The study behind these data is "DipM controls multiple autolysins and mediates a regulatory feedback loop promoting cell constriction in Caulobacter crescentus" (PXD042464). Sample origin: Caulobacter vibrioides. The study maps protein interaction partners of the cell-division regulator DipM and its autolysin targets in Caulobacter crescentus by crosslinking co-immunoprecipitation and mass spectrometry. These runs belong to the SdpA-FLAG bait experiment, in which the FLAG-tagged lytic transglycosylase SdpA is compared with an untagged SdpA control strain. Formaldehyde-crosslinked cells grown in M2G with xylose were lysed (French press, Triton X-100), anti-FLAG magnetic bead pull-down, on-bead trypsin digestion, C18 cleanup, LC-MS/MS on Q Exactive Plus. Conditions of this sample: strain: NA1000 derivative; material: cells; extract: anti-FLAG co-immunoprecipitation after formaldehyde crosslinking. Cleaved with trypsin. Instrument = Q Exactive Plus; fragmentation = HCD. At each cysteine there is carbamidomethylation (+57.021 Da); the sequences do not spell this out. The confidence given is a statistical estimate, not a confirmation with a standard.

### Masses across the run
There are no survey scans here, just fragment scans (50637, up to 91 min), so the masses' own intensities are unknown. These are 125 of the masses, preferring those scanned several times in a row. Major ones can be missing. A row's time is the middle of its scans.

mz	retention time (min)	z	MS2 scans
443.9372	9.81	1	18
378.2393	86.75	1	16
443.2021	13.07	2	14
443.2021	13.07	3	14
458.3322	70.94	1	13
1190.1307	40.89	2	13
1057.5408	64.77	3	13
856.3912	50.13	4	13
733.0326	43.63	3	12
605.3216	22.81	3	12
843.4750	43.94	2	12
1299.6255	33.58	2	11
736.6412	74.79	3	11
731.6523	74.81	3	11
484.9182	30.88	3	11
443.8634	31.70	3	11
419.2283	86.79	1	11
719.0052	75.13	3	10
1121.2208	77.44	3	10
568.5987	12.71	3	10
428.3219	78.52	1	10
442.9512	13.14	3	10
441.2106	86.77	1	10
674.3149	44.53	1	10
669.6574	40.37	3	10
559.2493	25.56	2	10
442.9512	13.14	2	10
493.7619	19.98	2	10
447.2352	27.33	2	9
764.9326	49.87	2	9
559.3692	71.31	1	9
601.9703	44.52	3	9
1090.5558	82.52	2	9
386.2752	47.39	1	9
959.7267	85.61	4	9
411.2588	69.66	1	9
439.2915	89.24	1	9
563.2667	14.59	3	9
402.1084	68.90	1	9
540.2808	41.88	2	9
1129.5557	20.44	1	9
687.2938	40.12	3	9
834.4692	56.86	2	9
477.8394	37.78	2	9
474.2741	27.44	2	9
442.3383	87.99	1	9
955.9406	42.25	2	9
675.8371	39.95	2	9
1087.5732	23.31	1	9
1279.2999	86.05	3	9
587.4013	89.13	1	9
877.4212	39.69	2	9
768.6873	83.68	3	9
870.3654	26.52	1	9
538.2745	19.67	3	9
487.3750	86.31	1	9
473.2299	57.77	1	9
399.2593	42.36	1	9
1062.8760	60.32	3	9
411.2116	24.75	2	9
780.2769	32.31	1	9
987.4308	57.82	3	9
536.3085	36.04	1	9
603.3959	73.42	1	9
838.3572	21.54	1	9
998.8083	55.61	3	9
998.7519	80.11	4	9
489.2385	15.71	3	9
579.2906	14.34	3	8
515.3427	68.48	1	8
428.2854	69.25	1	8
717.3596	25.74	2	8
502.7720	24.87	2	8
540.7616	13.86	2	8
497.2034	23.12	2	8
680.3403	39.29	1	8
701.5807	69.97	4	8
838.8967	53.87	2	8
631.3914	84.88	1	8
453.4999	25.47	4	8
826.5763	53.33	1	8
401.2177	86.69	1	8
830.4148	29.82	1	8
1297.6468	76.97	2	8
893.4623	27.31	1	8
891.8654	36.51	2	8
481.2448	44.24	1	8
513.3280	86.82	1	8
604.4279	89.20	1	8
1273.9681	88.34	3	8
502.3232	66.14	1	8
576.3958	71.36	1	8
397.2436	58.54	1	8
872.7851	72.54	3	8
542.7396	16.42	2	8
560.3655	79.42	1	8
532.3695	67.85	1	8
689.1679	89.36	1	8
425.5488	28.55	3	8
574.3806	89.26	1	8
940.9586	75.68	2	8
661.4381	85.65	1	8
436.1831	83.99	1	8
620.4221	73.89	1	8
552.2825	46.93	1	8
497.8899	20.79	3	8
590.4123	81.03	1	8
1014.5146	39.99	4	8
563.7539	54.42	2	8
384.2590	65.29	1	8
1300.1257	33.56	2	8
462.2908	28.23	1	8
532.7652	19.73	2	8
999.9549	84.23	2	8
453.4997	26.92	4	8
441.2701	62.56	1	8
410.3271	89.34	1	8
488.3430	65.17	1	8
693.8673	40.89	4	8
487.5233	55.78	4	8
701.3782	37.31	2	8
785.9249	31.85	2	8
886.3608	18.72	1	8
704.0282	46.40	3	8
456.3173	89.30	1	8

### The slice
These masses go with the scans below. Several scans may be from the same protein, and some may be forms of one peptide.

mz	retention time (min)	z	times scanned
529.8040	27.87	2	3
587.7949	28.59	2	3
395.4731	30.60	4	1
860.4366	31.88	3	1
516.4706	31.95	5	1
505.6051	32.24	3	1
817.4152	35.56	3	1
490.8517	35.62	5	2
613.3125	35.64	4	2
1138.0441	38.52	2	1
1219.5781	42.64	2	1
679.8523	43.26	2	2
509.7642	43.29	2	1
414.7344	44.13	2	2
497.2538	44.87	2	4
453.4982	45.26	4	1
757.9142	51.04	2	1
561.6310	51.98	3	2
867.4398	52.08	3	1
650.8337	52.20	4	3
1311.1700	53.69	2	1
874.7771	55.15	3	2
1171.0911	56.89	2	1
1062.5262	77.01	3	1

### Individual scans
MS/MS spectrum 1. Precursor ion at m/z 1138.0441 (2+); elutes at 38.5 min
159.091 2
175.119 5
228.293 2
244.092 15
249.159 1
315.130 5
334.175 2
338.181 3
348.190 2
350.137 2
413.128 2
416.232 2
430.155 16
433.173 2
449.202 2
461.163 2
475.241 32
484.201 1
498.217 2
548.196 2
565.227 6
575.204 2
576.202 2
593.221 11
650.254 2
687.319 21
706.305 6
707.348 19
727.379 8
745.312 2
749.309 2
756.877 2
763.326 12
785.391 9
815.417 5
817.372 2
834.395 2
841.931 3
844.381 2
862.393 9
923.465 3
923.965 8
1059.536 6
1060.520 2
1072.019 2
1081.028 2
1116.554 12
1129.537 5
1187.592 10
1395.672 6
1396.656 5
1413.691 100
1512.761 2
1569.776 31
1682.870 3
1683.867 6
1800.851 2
Leading candidate: DQADYIGVPEAGPFKPDHYR, 0.99
Protein: Adenosylhomocysteinase (ahcY, Q9ABH0)
Annotated peaks: 175.119 -> y1+; 244.092 -> b2+; 315.130 -> b3+; 334.175 -> internal YIG; 338.181 -> y2+; 413.128 -> b4-NH3+; 430.155 -> b4+; 449.202 -> internal DYIG; 475.241 -> y3+; 565.227 -> a5+; 575.204 -> b5-H2O+; 593.221 -> b5+; 687.319 -> y5+; 706.305 -> b6+; 707.348 -> y12++; 745.312 -> b7-H2O+; 756.877 -> y13++; 763.326 -> b7+; 785.391 -> y14++; 815.417 -> y6+; 834.395 -> b16-H2O++; 841.931 -> y15++; 844.381 -> b8-H2O+; 862.393 -> b8+; 923.465 -> y16++; 1059.536 -> y8+; 1072.019 -> y19-NH3++; 1116.554 -> y9+; 1129.537 -> precursor-NH3++; 1187.592 -> y10+; 1395.672 -> y12-H2O+; 1396.656 -> y12-NH3+; 1413.691 -> y12+; 1512.761 -> y13+; 1569.776 -> y14+; 1682.870 -> y15+; 1800.851 -> b17+

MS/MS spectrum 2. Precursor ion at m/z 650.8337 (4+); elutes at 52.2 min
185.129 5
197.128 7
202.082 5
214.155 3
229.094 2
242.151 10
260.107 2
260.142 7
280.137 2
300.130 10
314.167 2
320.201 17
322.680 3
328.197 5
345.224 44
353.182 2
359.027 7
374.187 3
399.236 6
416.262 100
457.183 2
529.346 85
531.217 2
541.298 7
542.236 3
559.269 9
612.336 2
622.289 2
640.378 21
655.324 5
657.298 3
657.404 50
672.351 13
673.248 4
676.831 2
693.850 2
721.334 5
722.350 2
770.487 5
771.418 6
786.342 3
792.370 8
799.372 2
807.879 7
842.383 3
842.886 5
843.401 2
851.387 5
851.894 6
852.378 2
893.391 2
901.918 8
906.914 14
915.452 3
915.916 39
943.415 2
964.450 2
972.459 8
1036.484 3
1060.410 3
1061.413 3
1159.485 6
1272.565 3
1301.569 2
Leading candidate: MKNNAIVCNIGHFDSEIQIAGLR, 0.99
Protein: Adenosylhomocysteinase (ahcY, Q9ABH0)
Annotated peaks: 185.129 -> internal AI; 214.155 -> internal IQ-CO; 229.094 -> internal NN; 242.151 -> internal IQ; 260.107 -> internal VC; 260.142 -> b2+; 280.137 -> b5++; 300.130 -> internal NNA; 328.197 -> y3-NH3+; 345.224 -> y3+; 374.187 -> b3+; 399.236 -> y4-NH3+; 416.262 -> y4+; 457.183 -> internal GHFD; 529.346 -> y5+; 542.236 -> b5-NH3+; 559.269 -> b5+; 640.378 -> y6-NH3+; 655.324 -> b6-NH3+; 657.404 -> y6+; 672.351 -> b6+; 676.831 -> b12++; 770.487 -> y7+; 771.418 -> b7+; 799.372 -> b14-NH3++; 807.879 -> b14++; 842.383 -> b15-H2O++; 842.886 -> b15-NH3++; 851.387 -> b15++; 851.894 -> b15++ isotope; 906.914 -> b16-H2O++; 915.452 -> y16++; 915.916 -> b16++; 972.459 -> b17++; 1036.484 -> b18++

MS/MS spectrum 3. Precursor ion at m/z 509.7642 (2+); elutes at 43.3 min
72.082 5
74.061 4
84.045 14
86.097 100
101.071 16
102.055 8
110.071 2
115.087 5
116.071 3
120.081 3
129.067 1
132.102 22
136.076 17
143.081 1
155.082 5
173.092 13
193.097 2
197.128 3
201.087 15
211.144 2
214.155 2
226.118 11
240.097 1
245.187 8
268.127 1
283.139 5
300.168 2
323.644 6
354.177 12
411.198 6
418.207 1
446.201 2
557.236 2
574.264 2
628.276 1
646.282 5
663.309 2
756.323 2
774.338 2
Leading candidate: AEYGPQQIL, 0.95
Protein: Adenosylhomocysteinase (ahcY, Q9ABH0)
Annotated peaks: 84.045 -> immonium E-H2O; 86.097 -> immonium L/I; 101.071 -> immonium Q; 102.055 -> immonium E; 132.102 -> y1+; 136.076 -> immonium Y; 155.082 -> internal GP; 173.092 -> a2+; 201.087 -> b2+; 226.118 -> internal PQ; 245.187 -> y2+; 283.139 -> internal GPQ; 354.177 -> internal PQQ; 411.198 -> internal GPQQ; 446.201 -> internal YGPQ; 628.276 -> b6-H2O+; 646.282 -> b6+; 756.323 -> b7-H2O+; 774.338 -> b7+

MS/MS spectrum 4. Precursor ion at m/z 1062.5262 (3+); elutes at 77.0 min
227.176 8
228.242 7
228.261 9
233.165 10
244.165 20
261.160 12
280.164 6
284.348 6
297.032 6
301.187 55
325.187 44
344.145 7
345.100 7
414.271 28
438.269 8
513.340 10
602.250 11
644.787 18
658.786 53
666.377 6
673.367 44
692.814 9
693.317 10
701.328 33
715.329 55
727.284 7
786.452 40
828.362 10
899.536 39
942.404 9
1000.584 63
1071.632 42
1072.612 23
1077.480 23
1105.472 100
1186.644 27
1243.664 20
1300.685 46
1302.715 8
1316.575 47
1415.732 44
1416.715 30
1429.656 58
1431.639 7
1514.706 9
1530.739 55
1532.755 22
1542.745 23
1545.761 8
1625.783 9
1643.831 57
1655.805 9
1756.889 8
Leading candidate: IFEWHDGGYPNLILDDGGDATLLCVLGPK, 0.99
Protein: Adenosylhomocysteinase (ahcY, Q9ABH0)
Annotated peaks: 227.176 -> internal LI; 233.165 -> a2+; 244.165 -> y2+; 261.160 -> b2+; 301.187 -> y3+; 325.187 -> internal PNL; 344.145 -> internal LDD; 414.271 -> y4+; 438.269 -> internal PNLI; 513.340 -> y5+; 658.786 -> b11++; 666.377 -> internal PNLILD; 673.367 -> y6+; 715.329 -> b12++; 786.452 -> y7+; 828.362 -> b6+; 899.536 -> y8+; 942.404 -> b8+; 1000.584 -> y9+; 1071.632 -> y10+; 1077.480 -> a9+; 1105.472 -> b9+; 1186.644 -> y11+; 1243.664 -> y12+; 1300.685 -> y13+; 1316.575 -> b11+; 1415.732 -> y14+; 1429.656 -> b12+; 1530.739 -> y15+; 1542.745 -> b13+; 1643.831 -> y16+; 1655.805 -> b14+; 1756.889 -> y17+

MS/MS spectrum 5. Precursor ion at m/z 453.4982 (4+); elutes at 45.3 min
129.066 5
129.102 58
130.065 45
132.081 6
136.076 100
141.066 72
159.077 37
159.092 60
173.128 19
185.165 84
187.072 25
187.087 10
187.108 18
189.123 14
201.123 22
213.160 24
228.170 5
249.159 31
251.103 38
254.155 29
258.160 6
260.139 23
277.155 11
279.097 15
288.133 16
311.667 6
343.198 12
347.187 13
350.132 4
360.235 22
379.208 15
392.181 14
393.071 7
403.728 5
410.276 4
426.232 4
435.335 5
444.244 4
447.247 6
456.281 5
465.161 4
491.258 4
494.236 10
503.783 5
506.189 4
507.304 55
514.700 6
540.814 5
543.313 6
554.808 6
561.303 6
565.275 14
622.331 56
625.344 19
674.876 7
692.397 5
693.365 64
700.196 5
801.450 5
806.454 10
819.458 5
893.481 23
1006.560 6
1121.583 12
Leading candidate: ADYIVKDISLADFGRK, 0.99
Protein: Adenosylhomocysteinase (ahcY, Q9ABH0)
Annotated peaks: 129.102 -> y1-H2O+; 136.076 -> immonium Y; 159.077 -> a2+; 173.128 -> internal IS-CO; 185.165 -> internal IV-CO; 187.072 -> b2+; 201.123 -> internal IS; 213.160 -> internal IV; 228.170 -> internal VK; 249.159 -> internal YI-CO; 251.103 -> internal DY-CO; 254.155 -> y4++; 277.155 -> internal YI; 279.097 -> internal DY; 311.667 -> y5++; 343.198 -> internal VKD; 347.187 -> y6++; 350.132 -> b3+; 360.235 -> y3+; 392.181 -> internal DYI; 403.728 -> y7++; 444.244 -> internal KDIS; 447.247 -> y8++; 456.281 -> internal IVKD; 503.783 -> y9++; 507.304 -> y4+; 561.303 -> y10++; 622.331 -> y5+; 625.344 -> y11++; 674.876 -> y12++; 693.365 -> y6+; 806.454 -> y7+; 893.481 -> y8+; 1006.560 -> y9+; 1121.583 -> y10+

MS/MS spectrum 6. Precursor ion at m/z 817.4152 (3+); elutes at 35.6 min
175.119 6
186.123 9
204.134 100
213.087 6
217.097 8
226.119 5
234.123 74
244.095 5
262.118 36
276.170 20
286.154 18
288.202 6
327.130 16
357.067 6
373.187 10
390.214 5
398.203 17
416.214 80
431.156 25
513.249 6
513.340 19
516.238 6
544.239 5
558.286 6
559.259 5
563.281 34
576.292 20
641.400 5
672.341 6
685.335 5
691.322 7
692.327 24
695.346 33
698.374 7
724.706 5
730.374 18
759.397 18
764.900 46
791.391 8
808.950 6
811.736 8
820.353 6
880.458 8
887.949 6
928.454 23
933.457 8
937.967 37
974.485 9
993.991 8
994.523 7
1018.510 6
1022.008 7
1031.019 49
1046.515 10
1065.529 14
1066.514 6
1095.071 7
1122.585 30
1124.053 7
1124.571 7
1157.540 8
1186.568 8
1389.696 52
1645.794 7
Leading candidate: NFKWDEIKPQVHHVEFPDGK, 0.99
Protein: Adenosylhomocysteinase (ahcY, Q9ABH0)
Annotated peaks: 186.123 -> y2-H2O+; 204.134 -> y2+; 213.087 -> internal PD; 226.119 -> internal PQ; 234.123 -> a2+; 262.118 -> b2+; 276.170 -> internal FK; 373.187 -> b3-NH3+; 390.214 -> b3+; 398.203 -> y4-H2O+; 416.214 -> y4+; 431.156 -> internal WDE; 513.249 -> internal HVEF; 544.239 -> internal WDEI; 558.286 -> b4-H2O+; 559.259 -> b4-NH3+; 563.281 -> y5+; 576.292 -> b4+; 691.322 -> b5+; 692.327 -> y6+; 695.346 -> y12++; 698.374 -> internal PQVHHV; 730.374 -> y18+++; 759.397 -> y13++; 791.391 -> y7+; 811.736 -> precursor-NH3+++; 820.353 -> b6+; 880.458 -> y15++; 928.454 -> y8+; 933.457 -> b7+; 937.967 -> y16++; 1022.008 -> y17-H2O++; 1031.019 -> y17++; 1065.529 -> y9+; 1095.071 -> y18++; 1124.053 -> b18++; 1389.696 -> y12+

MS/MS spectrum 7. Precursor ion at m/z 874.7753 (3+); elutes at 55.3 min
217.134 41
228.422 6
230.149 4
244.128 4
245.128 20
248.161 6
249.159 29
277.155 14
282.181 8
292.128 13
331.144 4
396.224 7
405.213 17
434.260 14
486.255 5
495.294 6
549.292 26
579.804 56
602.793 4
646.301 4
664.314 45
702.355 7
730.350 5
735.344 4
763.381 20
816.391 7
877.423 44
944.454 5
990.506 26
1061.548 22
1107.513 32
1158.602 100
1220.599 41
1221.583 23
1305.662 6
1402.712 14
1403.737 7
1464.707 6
Leading candidate: LYQMAQKDELPFPAINVN[+0.9840]DSVTK, 0.99
Protein: Adenosylhomocysteinase (ahcY, Q9ABH0)
Annotated peaks: 217.134 -> internal PF-CO; 230.149 -> y2-H2O+; 244.128 -> internal KD; 245.128 -> internal PF; 248.161 -> y2+; 249.159 -> a2+; 277.155 -> b2+; 282.181 -> internal PAI; 292.128 -> internal YQ; 331.144 -> internal QMA; 396.224 -> internal PAIN; 405.213 -> b3+; 434.260 -> y4+; 486.255 -> internal KDEL; 495.294 -> internal PAINV; 549.292 -> y5+; 579.804 -> y11++; 646.301 -> y6-H2O+; 664.314 -> y6+; 735.344 -> b6+; 763.381 -> y7+; 877.423 -> y8+; 990.506 -> y9+; 1061.548 -> y10+; 1107.513 -> b9+; 1158.602 -> y11+; 1220.599 -> b10+; 1305.662 -> y12+; 1402.712 -> y13+; 1464.707 -> b12+

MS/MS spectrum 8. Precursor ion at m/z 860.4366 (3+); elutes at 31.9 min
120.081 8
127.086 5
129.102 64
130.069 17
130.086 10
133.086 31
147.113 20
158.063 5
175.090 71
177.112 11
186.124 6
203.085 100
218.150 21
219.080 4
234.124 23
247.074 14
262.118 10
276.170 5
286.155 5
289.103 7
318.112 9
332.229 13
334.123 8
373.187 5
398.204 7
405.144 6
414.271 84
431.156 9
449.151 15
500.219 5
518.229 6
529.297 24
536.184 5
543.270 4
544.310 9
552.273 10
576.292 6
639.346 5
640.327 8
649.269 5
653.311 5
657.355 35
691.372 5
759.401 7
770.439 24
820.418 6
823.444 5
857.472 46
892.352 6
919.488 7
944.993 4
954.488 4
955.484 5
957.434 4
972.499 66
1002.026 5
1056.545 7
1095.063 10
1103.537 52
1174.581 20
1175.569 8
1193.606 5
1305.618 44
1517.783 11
Leading candidate: NFKWDEIKPQVHHVEFPDGKK via the M+1 peak, 0.75; alternatively N[+0.9840]FKWDEIKPQVHHVEFPDGKK, 0.10
Protein: Adenosylhomocysteinase (ahcY, Q9ABH0)
Annotated peaks (top candidate): 120.081 -> immonium F; 129.102 -> y1-H2O+; 130.086 -> y1-NH3+; 147.113 -> y1+; 234.124 -> a2+; 262.118 -> b2+; 332.229 -> y3+; 373.187 -> b3-NH3+; 544.310 -> y5+; 576.292 -> b4+; 691.372 -> y6+; 759.401 -> y13++; 820.418 -> y7+; 823.444 -> y14++; 919.488 -> y8+; 1002.026 -> y17++; 1056.545 -> y9+; 1095.063 -> y18++; 1193.606 -> y10+; 1517.783 -> y13+

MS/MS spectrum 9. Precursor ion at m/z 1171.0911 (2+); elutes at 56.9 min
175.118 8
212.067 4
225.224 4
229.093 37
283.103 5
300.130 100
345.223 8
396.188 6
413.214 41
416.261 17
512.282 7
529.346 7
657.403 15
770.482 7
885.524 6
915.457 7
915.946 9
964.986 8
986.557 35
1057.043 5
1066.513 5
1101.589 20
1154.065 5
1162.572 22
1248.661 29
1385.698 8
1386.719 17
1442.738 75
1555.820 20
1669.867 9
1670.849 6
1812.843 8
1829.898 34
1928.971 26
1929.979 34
Against scan 2, the neutral mass is about 259.14 Da lighter. The peaks in common include that scan's y3+, y4+, y5+, y6+, y7+ and y16++. Shifted by that mass: that scan's b5+ to 300.130 (b3+ here), b6+ to 413.214 (b4+ here), b7+ to 512.282 (b5+ here).
Leading candidate: NNAIVCNIGHFDSEIQIAGLR, 0.99
Protein: Adenosylhomocysteinase (ahcY, Q9ABH0)
Annotated peaks: 175.118 -> y1+; 212.067 -> b2-NH3+; 229.093 -> b2+; 283.103 -> b3-NH3+; 300.130 -> b3+; 345.223 -> y3+; 396.188 -> b4-NH3+; 413.214 -> b4+; 416.261 -> y4+; 512.282 -> b5+; 529.346 -> y5+; 657.403 -> y6+; 770.482 -> y7+; 915.457 -> y16++; 964.986 -> y17++; 986.557 -> y9+; 1057.043 -> y19++; 1101.589 -> y10+; 1162.572 -> precursor-NH3++; 1248.661 -> y11+; 1442.738 -> y13+; 1555.820 -> y14+; 1669.867 -> y15+; 1812.843 -> b16+; 1829.898 -> y16+; 1928.971 -> y17+; 1929.979 -> y17+ isotope

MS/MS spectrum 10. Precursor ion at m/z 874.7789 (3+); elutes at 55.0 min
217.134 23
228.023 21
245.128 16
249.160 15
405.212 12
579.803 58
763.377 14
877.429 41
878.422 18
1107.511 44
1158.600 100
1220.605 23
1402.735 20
The same precursor as scan 7 and at about the same time. Shared peaks include scan 7's b3+, b9+, b10+, y7+, y8+, y11+, y11++ and y13+.
Leading candidate: LYQMAQKDELPFPAINVN[+0.9840]DSVTK, 0.65; alternatively LYQMAQKDELPFPAIN[+0.9840]VNDSVTK, 0.15; alternatively anything else, 0.20
Protein: Adenosylhomocysteinase (ahcY, Q9ABH0)
Annotated peaks (top candidate): 217.134 -> internal PF-CO; 245.128 -> internal PF; 249.160 -> a2+; 405.212 -> b3+; 579.803 -> y11++; 763.377 -> y7+; 877.429 -> y8+; 1107.511 -> b9+; 1158.600 -> y11+; 1220.605 -> b10+; 1402.735 -> y13+

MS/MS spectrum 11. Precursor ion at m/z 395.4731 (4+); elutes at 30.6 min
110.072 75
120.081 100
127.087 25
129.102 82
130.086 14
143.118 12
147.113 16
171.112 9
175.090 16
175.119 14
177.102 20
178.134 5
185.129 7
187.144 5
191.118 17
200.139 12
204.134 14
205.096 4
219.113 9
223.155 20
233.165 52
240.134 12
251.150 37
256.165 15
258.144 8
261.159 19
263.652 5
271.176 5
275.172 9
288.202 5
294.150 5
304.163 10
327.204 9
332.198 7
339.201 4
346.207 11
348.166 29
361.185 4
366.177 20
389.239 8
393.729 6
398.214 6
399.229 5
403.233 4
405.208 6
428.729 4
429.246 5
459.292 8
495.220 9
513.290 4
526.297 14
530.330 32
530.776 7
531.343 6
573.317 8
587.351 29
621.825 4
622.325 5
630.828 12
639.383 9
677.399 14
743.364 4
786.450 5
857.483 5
Leading candidate: HLDEKVAFLHLEK, 0.99
Protein: Adenosylhomocysteinase (ahcY, Q9ABH0)
Annotated peaks: 110.072 -> immonium H; 120.081 -> immonium F; 129.102 -> y1-H2O+; 130.086 -> y1-NH3+; 143.118 -> internal VA-CO; 147.113 -> y1+; 171.112 -> internal VA; 191.118 -> internal AF-CO; 219.113 -> internal AF; 223.155 -> a2+; 251.150 -> b2+; 258.144 -> y2-H2O+; 263.652 -> y4++; 348.166 -> b3-H2O+; 366.177 -> b3+; 389.239 -> y3+; 393.729 -> y6++; 429.246 -> y7++; 495.220 -> b4+; 526.297 -> y4+; 639.383 -> y5+; 786.450 -> y6+; 857.483 -> y7+
Probably co-isolated: IFALAAKG, charge 2, m/z 395.75; its peaks: 204.134 -> y2+; 261.159 -> b2+; 275.172 -> y3+; 332.198 -> b3+; 346.207 -> y4+; 459.292 -> y5+; 530.330 -> y6+; 587.351 -> b6+; 677.399 -> y7+

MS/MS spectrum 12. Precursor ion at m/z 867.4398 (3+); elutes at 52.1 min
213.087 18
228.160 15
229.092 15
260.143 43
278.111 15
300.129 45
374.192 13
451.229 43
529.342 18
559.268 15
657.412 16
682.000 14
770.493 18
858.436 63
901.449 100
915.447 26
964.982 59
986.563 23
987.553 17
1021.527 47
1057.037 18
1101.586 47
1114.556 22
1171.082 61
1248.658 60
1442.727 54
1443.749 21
Same neutral mass as scan 2, at another charge and at about the same time. The peaks in common include that scan's b2+, b3+, b5+, y5+, y6+, y7+ and y16++.
Leading candidate: MKNNAIVCNIGHFDSEIQIAGLR, 0.99
Protein: Adenosylhomocysteinase (ahcY, Q9ABH0)
Annotated peaks: 229.092 -> internal NN; 260.143 -> b2+; 300.129 -> internal NNA; 374.192 -> b3+; 529.342 -> y5+; 559.268 -> b5+; 657.412 -> y6+; 770.493 -> y7+; 915.447 -> y16++; 964.982 -> y17++; 986.563 -> y9+; 1021.527 -> y18++; 1057.037 -> y19++; 1101.586 -> y10+; 1171.082 -> y21++; 1248.658 -> y11+; 1442.727 -> y13+

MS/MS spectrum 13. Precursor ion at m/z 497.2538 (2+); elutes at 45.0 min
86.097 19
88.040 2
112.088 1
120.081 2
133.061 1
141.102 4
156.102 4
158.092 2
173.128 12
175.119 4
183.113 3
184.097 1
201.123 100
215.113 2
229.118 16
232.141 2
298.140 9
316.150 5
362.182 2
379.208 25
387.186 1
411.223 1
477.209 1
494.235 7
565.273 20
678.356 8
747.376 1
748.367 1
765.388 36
Leading candidate: DISLADFGR, 0.99
Protein: Adenosylhomocysteinase (ahcY, Q9ABH0)
Annotated peaks: 86.097 -> immonium L/I; 88.040 -> a1+; 112.088 -> immonium R-NH3; 120.081 -> immonium F; 158.092 -> y1-NH3+; 175.119 -> y1+; 201.123 -> a2+; 215.113 -> y2-NH3+; 229.118 -> b2+; 232.141 -> y2+; 298.140 -> b3-H2O+; 316.150 -> b3+; 362.182 -> y3-NH3+; 379.208 -> y3+; 387.186 -> internal SLAD; 411.223 -> b4-H2O+; 477.209 -> y4-NH3+; 494.235 -> y4+; 565.273 -> y5+; 678.356 -> y6+; 747.376 -> y7-H2O+; 748.367 -> y7-NH3+; 765.388 -> y7+

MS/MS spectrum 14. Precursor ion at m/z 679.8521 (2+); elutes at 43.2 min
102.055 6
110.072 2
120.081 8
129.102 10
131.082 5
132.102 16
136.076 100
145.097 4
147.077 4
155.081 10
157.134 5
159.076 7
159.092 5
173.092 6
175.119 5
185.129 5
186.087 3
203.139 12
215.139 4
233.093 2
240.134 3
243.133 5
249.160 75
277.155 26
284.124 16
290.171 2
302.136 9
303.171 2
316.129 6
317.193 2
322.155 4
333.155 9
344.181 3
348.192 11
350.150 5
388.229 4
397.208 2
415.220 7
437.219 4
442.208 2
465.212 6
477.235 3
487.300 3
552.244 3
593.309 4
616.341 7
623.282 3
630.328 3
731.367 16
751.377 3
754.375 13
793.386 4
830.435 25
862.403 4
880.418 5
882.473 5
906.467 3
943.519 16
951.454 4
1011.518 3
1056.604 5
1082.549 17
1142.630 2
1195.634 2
Leading candidate: YLAEKPGFYSAI, 0.99
Protein: Adenosylhomocysteinase (ahcY, Q9ABH0)
Annotated peaks: 102.055 -> immonium E; 120.081 -> immonium F; 131.082 -> internal SA-CO; 132.102 -> y1+; 136.076 -> immonium Y; 155.081 -> internal PG; 159.076 -> internal SA; 185.129 -> y2-H2O+; 203.139 -> y2+; 249.160 -> a2+; 277.155 -> b2+; 290.171 -> y3+; 348.192 -> b3+; 465.212 -> internal PGFY; 477.235 -> b4+; 552.244 -> internal PGFYS; 623.282 -> internal PGFYSA; 754.375 -> y7+; 882.473 -> y8+; 906.467 -> b8+; 1011.518 -> y9+; 1082.549 -> y10+; 1195.634 -> y11+

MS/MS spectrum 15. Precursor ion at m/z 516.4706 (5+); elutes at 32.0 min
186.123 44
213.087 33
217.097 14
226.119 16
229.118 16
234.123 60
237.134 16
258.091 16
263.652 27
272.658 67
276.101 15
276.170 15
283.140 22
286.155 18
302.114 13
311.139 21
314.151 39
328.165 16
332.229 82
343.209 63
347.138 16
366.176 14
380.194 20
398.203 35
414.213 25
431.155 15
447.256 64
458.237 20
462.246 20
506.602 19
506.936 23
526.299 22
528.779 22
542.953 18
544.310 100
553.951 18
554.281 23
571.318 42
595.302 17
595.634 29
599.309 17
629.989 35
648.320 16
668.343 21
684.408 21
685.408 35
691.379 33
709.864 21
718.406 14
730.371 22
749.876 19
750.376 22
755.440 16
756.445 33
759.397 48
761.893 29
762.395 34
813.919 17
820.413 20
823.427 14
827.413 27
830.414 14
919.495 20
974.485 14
Relative to scan 6, the neutral mass is about 128.09 Da heavier. Shifted by that mass: that scan's y2+ to 332.229 (y3+ here), y4+ to 544.310 (y5+ here), y5+ to 691.379 (y6+ here), y6+ to 820.413 (y7+ here), y7+ to 919.495 (y8+ here).
Leading candidate: NFKWDEIKPQVHHVEFPDGKK, 0.99
Protein: Adenosylhomocysteinase (ahcY, Q9ABH0)
Annotated peaks: 186.123 -> internal GK; 213.087 -> internal PD; 226.119 -> internal PQ; 229.118 -> internal VE; 234.123 -> a2+; 237.134 -> internal VH; 263.652 -> y5-H2O++; 272.658 -> y5++; 276.170 -> internal FK; 302.114 -> internal WD; 332.229 -> y3+; 366.176 -> internal HVE; 398.203 -> internal PDGK; 431.155 -> internal WDE; 447.256 -> y4+; 462.246 -> internal PQVH; 506.602 -> y13+++; 506.936 -> y13+++ isotope; 526.299 -> y5-H2O+; 528.779 -> y9++; 544.310 -> y5+; 553.951 -> b13+++; 554.281 -> b13+++ isotope; 629.989 -> b15+++; 668.343 -> y17+++; 691.379 -> y6+; 730.371 -> y18+++; 759.397 -> y13++; 761.893 -> b12++; 762.395 -> b12++ isotope; 820.413 -> y7+; 830.414 -> b13++; 919.495 -> y8+

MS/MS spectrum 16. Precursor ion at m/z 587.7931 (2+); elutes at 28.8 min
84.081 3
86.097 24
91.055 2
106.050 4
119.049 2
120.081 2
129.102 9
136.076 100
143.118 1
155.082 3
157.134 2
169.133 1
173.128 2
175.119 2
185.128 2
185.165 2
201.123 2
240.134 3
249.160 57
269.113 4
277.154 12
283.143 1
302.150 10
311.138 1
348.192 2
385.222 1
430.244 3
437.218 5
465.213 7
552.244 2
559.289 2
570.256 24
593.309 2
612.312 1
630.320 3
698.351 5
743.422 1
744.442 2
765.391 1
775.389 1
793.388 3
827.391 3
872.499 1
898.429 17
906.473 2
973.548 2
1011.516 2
Relative to scan 14, this peptide measures about 184.12 Da lighter. The peaks in common include scan 14's b2+, b3+ and b8+. Moved by the same mass: scan 14's y3+ to 106.050 (y1+ here), y7+ to 570.256 (y5+ here), y8+ to 698.351 (y6+ here), y9+ to 827.391 (y7+ here), y10+ to 898.429 (y8+ here).
Leading candidate: YLAEKPGFYS, 0.99
Protein: Adenosylhomocysteinase (ahcY, Q9ABH0)
Annotated peaks: 84.081 -> immonium K-NH3; 86.097 -> immonium L/I; 106.050 -> y1+; 120.081 -> immonium F; 136.076 -> immonium Y; 155.082 -> internal PG; 157.134 -> internal LA-CO; 185.128 -> internal LA; 249.160 -> a2+; 269.113 -> y2+; 277.154 -> b2+; 283.143 -> internal FY-CO; 302.150 -> internal PGF; 311.138 -> internal FY; 348.192 -> b3+; 430.244 -> internal KPGF; 465.213 -> internal PGFY; 552.244 -> y5-H2O+; 570.256 -> y5+; 698.351 -> y6+; 827.391 -> y7+; 898.429 -> y8+; 906.473 -> b8+; 1011.516 -> y9+

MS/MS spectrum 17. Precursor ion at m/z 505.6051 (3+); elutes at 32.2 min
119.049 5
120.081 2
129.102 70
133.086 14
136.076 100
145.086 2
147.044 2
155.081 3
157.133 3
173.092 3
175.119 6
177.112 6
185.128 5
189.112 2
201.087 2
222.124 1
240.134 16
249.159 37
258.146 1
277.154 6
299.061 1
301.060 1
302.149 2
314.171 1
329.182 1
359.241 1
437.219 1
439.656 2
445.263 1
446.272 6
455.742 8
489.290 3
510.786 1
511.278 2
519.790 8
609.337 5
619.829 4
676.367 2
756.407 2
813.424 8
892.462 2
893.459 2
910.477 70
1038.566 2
Relative to scan 14, this peptide measures about 156.10 Da heavier. Shared peaks include that scan's b2+. Moved by the same mass: that scan's y2+ to 359.241 (y3+ here), y3+ to 446.272 (y4+ here), y7+ to 910.477 (y8+ here), y8+ to 1038.566 (y9+ here).
Leading candidate: YLAEKPGFYSAIR, 0.99
Protein: Adenosylhomocysteinase (ahcY, Q9ABH0)
Annotated peaks: 120.081 -> immonium F; 136.076 -> immonium Y; 155.081 -> internal PG; 157.133 -> internal LA-CO; 173.092 -> internal AE-CO; 175.119 -> y1+; 185.128 -> internal LA; 201.087 -> internal AE; 240.134 -> internal EK-H2O; 249.159 -> a2+; 258.146 -> internal EK; 277.154 -> b2+; 302.149 -> internal PGF; 314.171 -> internal LAE; 329.182 -> internal AEK; 359.241 -> y3+; 446.272 -> y4+; 455.742 -> y8++; 510.786 -> y9-H2O++; 511.278 -> y9-NH3++; 519.790 -> y9++; 609.337 -> y5+; 619.829 -> y11++; 676.367 -> y12++; 756.407 -> y6+; 813.424 -> y7+; 892.462 -> y8-H2O+; 893.459 -> y8-NH3+; 910.477 -> y8+; 1038.566 -> y9+

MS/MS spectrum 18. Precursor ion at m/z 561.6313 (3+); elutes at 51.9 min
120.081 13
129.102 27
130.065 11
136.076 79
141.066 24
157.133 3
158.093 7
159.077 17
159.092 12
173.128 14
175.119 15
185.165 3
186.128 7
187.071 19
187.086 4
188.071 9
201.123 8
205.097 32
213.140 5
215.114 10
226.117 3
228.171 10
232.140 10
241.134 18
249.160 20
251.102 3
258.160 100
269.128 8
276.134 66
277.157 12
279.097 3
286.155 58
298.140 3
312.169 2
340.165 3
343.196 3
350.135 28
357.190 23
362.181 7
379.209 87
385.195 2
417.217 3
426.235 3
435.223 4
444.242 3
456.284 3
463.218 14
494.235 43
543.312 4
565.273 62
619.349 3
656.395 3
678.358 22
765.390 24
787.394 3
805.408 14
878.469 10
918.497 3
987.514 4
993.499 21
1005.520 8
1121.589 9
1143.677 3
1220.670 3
Against scan 5, this peptide measures about 128.09 Da lighter. Shared peaks include scan 5's b2+ and b3+. Shifted by that mass: that scan's y3+ to 232.140 (y2+ here), y4+ to 379.209 (y3+ here), y5+ to 494.235 (y4+ here), y6+ to 565.273 (y5+ here), y7+ to 678.358 (y6+ here).
Leading candidate: ADYIVKDISLADFGR, 0.99
Protein: Adenosylhomocysteinase (ahcY, Q9ABH0)
Annotated peaks: 120.081 -> immonium F; 136.076 -> immonium Y; 158.093 -> y1-NH3+; 159.077 -> a2+; 173.128 -> internal IS-CO; 175.119 -> y1+; 187.071 -> b2+; 201.123 -> internal IS; 205.097 -> internal FG; 215.114 -> y2-NH3+; 228.171 -> internal VK; 232.140 -> y2+; 249.160 -> internal YI-CO; 251.102 -> internal DY-CO; 277.157 -> internal YI; 279.097 -> internal DY; 343.196 -> internal VKD; 350.135 -> b3+; 362.181 -> y3-NH3+; 379.209 -> y3+; 435.223 -> a4+; 444.242 -> internal KDIS; 456.284 -> internal IVKD; 463.218 -> b4+; 494.235 -> y4+; 565.273 -> y5+; 678.358 -> y6+; 765.390 -> y7+; 787.394 -> b7-H2O+; 805.408 -> b7+; 878.469 -> y8+; 918.497 -> b8+; 987.514 -> b9-H2O+; 993.499 -> y9+; 1005.520 -> b9+; 1121.589 -> y10+; 1220.670 -> y11+

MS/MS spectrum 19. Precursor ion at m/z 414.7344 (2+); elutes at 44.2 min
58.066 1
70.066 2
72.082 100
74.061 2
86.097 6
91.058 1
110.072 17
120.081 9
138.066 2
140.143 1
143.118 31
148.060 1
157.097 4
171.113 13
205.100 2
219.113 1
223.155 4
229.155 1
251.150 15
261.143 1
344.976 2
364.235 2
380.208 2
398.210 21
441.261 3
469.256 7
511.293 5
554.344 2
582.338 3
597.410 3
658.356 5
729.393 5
Leading candidate: VAFLHLE, 0.90
Protein: Adenosylhomocysteinase (ahcY, Q9ABH0)
Annotated peaks: 72.082 -> immonium V; 86.097 -> immonium L/I; 110.072 -> immonium H; 120.081 -> immonium F; 143.118 -> a2+; 148.060 -> y1+; 171.113 -> b2+; 219.113 -> internal AF; 223.155 -> internal LH-CO; 251.150 -> internal LH; 261.143 -> y2+; 364.235 -> internal LHL; 469.256 -> internal AFLH; 511.293 -> y4+; 658.356 -> y5+; 729.393 -> y6+

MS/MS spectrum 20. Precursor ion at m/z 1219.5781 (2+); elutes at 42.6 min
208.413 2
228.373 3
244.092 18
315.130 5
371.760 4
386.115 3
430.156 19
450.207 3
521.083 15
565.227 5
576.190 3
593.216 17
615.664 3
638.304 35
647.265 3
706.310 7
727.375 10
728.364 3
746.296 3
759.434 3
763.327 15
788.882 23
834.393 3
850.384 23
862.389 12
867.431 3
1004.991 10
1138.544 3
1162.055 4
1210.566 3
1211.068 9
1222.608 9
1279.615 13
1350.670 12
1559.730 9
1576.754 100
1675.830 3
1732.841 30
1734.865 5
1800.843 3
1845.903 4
Relative to scan 1, the neutral mass is about 163.07 Da heavier. The peaks in common include scan 1's b2+, b3+, b4+, b5+, b6+, b7+, b8+ and b17+. Shifted by that mass: scan 1's y3+ to 638.304 (y4+ here), y5+ to 850.384 (y6+ here), y8+ to 1222.608 (y9+ here), y9+ to 1279.615 (y10+ here), y10+ to 1350.670 (y11+ here).
Leading candidate: DQADYIGVPEAGPFKPDHYRY, 0.99
Protein: Adenosylhomocysteinase (ahcY, Q9ABH0)
Annotated peaks: 244.092 -> b2+; 315.130 -> b3+; 430.156 -> b4+; 565.227 -> a5+; 576.190 -> b5-NH3+; 593.216 -> b5+; 638.304 -> y4+; 706.310 -> b6+; 746.296 -> b7-NH3+; 763.327 -> b7+; 788.882 -> y13++; 834.393 -> b16-H2O++; 850.384 -> y6+; 862.389 -> b8+; 1004.991 -> y17++; 1162.055 -> y20++; 1210.566 -> precursor-H2O++; 1211.068 -> precursor-NH3++; 1222.608 -> y9+; 1279.615 -> y10+; 1350.670 -> y11+; 1559.730 -> y13-NH3+; 1576.754 -> y13+; 1675.830 -> y14+; 1732.841 -> y15+; 1800.843 -> b17+; 1845.903 -> y16+

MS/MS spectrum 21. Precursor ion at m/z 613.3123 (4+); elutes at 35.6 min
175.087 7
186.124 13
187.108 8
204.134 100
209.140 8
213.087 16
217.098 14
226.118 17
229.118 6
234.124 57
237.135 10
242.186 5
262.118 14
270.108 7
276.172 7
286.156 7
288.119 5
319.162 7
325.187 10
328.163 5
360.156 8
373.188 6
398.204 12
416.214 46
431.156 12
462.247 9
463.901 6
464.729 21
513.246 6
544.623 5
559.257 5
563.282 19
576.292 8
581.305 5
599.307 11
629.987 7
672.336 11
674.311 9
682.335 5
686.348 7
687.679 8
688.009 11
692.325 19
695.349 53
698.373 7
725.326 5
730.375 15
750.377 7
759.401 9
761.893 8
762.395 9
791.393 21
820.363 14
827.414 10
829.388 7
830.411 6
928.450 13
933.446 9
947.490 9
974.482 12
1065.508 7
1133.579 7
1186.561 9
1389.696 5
The same neutral mass as scan 6, at another charge and at about the same time. Recurring here: that scan's y6+, y7+, y8+, y9+, y12+, y12++, y13++ and y18+++.
Leading candidate: NFKWDEIKPQVHHVEFPDGK, 0.99
Protein: Adenosylhomocysteinase (ahcY, Q9ABH0)
Annotated peaks: 186.124 -> y2-H2O+; 187.108 -> y2-NH3+; 204.134 -> y2+; 209.140 -> internal VH-CO; 213.087 -> internal PD; 226.118 -> internal PQ; 229.118 -> internal VE; 234.124 -> a2+; 237.135 -> internal VH; 242.186 -> internal IK; 262.118 -> b2+; 270.108 -> internal PDG; 276.172 -> internal FK; 319.162 -> y3+; 325.187 -> internal PQV; 360.156 -> internal FPD; 373.188 -> b3-NH3+; 398.204 -> y4-H2O+; 416.214 -> y4+; 431.156 -> internal WDE; 462.247 -> internal FKW; 463.901 -> y12+++; 464.729 -> y8++; 513.246 -> internal HVEF; 563.282 -> y5+; 576.292 -> b4+; 599.307 -> internal PQVHH; 629.987 -> b15+++; 674.311 -> y6-H2O+; 686.348 -> y12-H2O++; 687.679 -> y17+++; 688.009 -> y17+++ isotope; 692.325 -> y6+; 695.349 -> y12++; 698.373 -> internal PQVHHV; 730.375 -> y18+++; 759.401 -> y13++; 761.893 -> b12++; 762.395 -> b12++ isotope; 791.393 -> y7+; 820.363 -> b6+; 928.450 -> y8+; 933.446 -> b7+; 1065.508 -> y9+; 1389.696 -> y12+

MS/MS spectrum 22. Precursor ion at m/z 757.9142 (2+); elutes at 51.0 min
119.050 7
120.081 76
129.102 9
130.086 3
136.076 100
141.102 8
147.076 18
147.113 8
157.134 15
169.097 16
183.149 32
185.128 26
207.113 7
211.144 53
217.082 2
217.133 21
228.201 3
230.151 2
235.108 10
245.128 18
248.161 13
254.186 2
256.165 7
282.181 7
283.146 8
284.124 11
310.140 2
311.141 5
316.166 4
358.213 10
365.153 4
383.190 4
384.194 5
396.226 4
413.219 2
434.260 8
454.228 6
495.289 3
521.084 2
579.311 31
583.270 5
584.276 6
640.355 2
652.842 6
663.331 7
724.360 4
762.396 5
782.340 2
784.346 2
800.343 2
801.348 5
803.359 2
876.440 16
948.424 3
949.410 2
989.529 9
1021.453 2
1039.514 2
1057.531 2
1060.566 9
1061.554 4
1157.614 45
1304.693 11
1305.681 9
Leading candidate: LPFPAINVNDSVTK, 0.99
Protein: Adenosylhomocysteinase (ahcY, Q9ABH0)
Annotated peaks: 120.081 -> immonium F; 129.102 -> y1-H2O+; 130.086 -> y1-NH3+; 141.102 -> internal PA-CO; 147.113 -> y1+; 157.134 -> internal AI-CO; 169.097 -> internal PA; 183.149 -> a2+; 185.128 -> internal AI; 211.144 -> b2+; 217.133 -> internal PF-CO; 230.151 -> y2-H2O+; 245.128 -> internal PF; 248.161 -> y2+; 282.181 -> internal PAI; 316.166 -> internal FPA; 358.213 -> b3+; 396.226 -> internal PAIN; 413.219 -> internal PFPA; 434.260 -> y4+; 495.289 -> internal PAINV; 579.311 -> y11++; 652.842 -> y12++; 663.331 -> y6+; 762.396 -> y7+; 876.440 -> y8+; 989.529 -> y9+; 1060.566 -> y10+; 1157.614 -> y11+; 1304.693 -> y12+

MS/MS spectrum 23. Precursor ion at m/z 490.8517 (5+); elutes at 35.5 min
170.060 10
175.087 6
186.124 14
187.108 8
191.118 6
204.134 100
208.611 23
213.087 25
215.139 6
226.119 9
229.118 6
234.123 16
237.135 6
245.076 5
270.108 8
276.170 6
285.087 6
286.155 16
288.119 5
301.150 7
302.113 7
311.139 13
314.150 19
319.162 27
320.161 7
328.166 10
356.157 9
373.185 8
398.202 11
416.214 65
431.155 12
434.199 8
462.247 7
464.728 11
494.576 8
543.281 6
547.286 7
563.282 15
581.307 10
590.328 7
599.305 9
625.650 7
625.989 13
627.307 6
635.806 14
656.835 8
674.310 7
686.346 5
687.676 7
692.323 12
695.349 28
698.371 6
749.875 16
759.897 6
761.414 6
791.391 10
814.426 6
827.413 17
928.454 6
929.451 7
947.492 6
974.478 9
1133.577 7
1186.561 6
The same neutral mass as scan 6, at another charge and at about the same time. The peaks in common include that scan's y2+, y4+, y5+, y6+, y7+, y8+ and y12++.
Leading candidate: NFKWDEIKPQVHHVEFPDGK, 0.99
Protein: Adenosylhomocysteinase (ahcY, Q9ABH0)
Annotated peaks: 186.124 -> y2-H2O+; 187.108 -> y2-NH3+; 204.134 -> y2+; 208.611 -> y4++; 213.087 -> internal PD; 226.119 -> internal PQ; 229.118 -> internal VE; 234.123 -> a2+; 237.135 -> internal VH; 245.076 -> internal DE; 270.108 -> internal PDG; 276.170 -> internal FK; 301.150 -> y3-H2O+; 302.113 -> internal WD; 319.162 -> y3+; 373.185 -> b3-NH3+; 398.202 -> y4-H2O+; 416.214 -> y4+; 431.155 -> internal WDE; 462.247 -> internal FKW; 464.728 -> y8++; 563.282 -> y5+; 599.305 -> internal PQVHH; 625.650 -> y16+++; 625.989 -> y16+++ isotope; 674.310 -> y6-H2O+; 686.346 -> y12-H2O++; 687.676 -> y17+++; 692.323 -> y6+; 695.349 -> y12++; 698.371 -> internal PQVHHV; 791.391 -> y7+; 928.454 -> y8+; 929.451 -> y16-NH3++

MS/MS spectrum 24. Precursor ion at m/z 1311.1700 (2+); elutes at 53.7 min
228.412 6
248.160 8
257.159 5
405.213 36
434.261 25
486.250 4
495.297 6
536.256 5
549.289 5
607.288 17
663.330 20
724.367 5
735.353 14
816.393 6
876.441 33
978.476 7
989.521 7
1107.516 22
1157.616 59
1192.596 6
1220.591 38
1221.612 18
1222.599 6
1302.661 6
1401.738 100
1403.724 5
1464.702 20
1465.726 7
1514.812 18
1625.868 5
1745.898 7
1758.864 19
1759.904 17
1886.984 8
Against scan 7, the neutral mass is about 0.98 Da lighter. The peaks in common include scan 7's b3+, b6+, b9+, b10+, b12+, y2+, y4+ and y5+. Moved by the same mass: that scan's y6+ to 663.330, y8+ to 876.441, y9+ to 989.521, y11+ to 1157.616, y13+ to 1401.738.
Leading candidate: LYQMAQKDELPFPAINVNDSVTK, 0.99
Protein: Adenosylhomocysteinase (ahcY, Q9ABH0)
Annotated peaks: 248.160 -> y2+; 257.159 -> internal QK; 405.213 -> b3+; 434.261 -> y4+; 536.256 -> b4+; 549.289 -> y5+; 607.288 -> b5+; 663.330 -> y6+; 735.353 -> b6+; 876.441 -> y8+; 978.476 -> b8+; 989.521 -> y9+; 1107.516 -> b9+; 1157.616 -> y11+; 1192.596 -> a10+; 1220.591 -> b10+; 1302.661 -> precursor-NH3++; 1401.738 -> y13+; 1464.702 -> b12+; 1514.812 -> y14+; 1625.868 -> y15-H2O+; 1745.898 -> b15+; 1758.864 -> y16+; 1886.984 -> y17+

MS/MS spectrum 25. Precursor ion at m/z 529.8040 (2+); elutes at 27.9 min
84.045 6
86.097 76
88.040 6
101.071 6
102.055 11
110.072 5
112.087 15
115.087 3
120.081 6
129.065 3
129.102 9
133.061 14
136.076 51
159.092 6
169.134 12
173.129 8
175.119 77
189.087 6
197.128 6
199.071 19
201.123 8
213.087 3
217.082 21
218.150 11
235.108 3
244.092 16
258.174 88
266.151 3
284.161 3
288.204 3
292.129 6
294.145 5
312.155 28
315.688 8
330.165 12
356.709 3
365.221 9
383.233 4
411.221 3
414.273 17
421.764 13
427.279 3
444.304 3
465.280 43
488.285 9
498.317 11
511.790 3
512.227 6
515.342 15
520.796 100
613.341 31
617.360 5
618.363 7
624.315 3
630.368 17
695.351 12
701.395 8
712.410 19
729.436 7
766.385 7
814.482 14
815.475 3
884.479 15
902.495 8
Leading candidate: ESLVDAIRR, 0.99
Protein: Adenosylhomocysteinase (ahcY, Q9ABH0)
Annotated peaks: 84.045 -> immonium E-H2O; 86.097 -> immonium L/I; 88.040 -> immonium D; 102.055 -> a1+; 112.087 -> immonium R-NH3; 173.129 -> internal SL-CO; 175.119 -> y1+; 189.087 -> a2+; 199.071 -> b2-H2O+; 201.123 -> internal SL; 217.082 -> b2+; 258.174 -> y4++; 312.155 -> b3-H2O+; 315.688 -> y5++; 330.165 -> b3+; 356.709 -> y6-NH3++; 365.221 -> y6++; 411.221 -> b4-H2O+; 421.764 -> y7++; 427.279 -> y3-NH3+; 444.304 -> y3+; 465.280 -> y8++; 498.317 -> y4-NH3+; 515.342 -> y4+; 520.796 -> precursor-H2O++; 613.341 -> y5-NH3+; 630.368 -> y5+; 712.410 -> y6-NH3+; 729.436 -> y6+; 884.479 -> b8+
Probably co-isolated: AGDLNVALER, charge 2, m/z 529.28; its peaks: 129.065 -> b2+; 244.092 -> b3+; 488.285 -> y4+; 701.395 -> y6+; 814.482 -> y7+

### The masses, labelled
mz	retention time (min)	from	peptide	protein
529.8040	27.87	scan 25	ESLVDAIRR	ahcY
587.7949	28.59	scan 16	YLAEKPGFYS	ahcY
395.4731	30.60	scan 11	HLDEKVAFLHLEK	ahcY
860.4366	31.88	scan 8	NFKWDEIKPQVHHVEFPDGKK via the M+1 peak (uncertain)	ahcY
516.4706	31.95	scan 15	NFKWDEIKPQVHHVEFPDGKK	ahcY
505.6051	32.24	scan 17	YLAEKPGFYSAIR	ahcY
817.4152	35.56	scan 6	NFKWDEIKPQVHHVEFPDGK	ahcY
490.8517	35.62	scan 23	NFKWDEIKPQVHHVEFPDGK	ahcY
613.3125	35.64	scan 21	NFKWDEIKPQVHHVEFPDGK	ahcY
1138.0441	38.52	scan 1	DQADYIGVPEAGPFKPDHYR	ahcY
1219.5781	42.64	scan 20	DQADYIGVPEAGPFKPDHYRY	ahcY
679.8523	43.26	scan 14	YLAEKPGFYSAI	ahcY
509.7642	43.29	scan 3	AEYGPQQIL	ahcY
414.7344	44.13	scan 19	VAFLHLE	ahcY
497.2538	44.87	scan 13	DISLADFGR	ahcY
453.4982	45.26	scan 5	ADYIVKDISLADFGRK	ahcY
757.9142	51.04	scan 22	LPFPAINVNDSVTK	ahcY
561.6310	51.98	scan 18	ADYIVKDISLADFGR	ahcY
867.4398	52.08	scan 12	MKNNAIVCNIGHFDSEIQIAGLR	ahcY
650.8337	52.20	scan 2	MKNNAIVCNIGHFDSEIQIAGLR	ahcY
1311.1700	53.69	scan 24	LYQMAQKDELPFPAINVNDSVTK	ahcY
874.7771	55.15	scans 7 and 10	LYQMAQKDELPFPAINVN[+0.9840]DSVTK	ahcY
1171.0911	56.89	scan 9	NNAIVCNIGHFDSEIQIAGLR	ahcY
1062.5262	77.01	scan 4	IFEWHDGGYPNLILDDGGDATLLCVLGPK	ahcY

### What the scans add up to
- Scans 1, 2, 3, 4, 5, 6, 7, 8, 9, 10, 11, 12, 13, 14, 15, 16, 17, 18, 19, 20, 21, 22, 23, 24 and 25: 19 peptides of Adenosylhomocysteinase (ahcY, Q9ABH0). These scans cover residues 2-17, 34-42, 114-142, 168-180, 197-219, 230-238, 323-366, 420-432 and 443-463 of its 463 residues.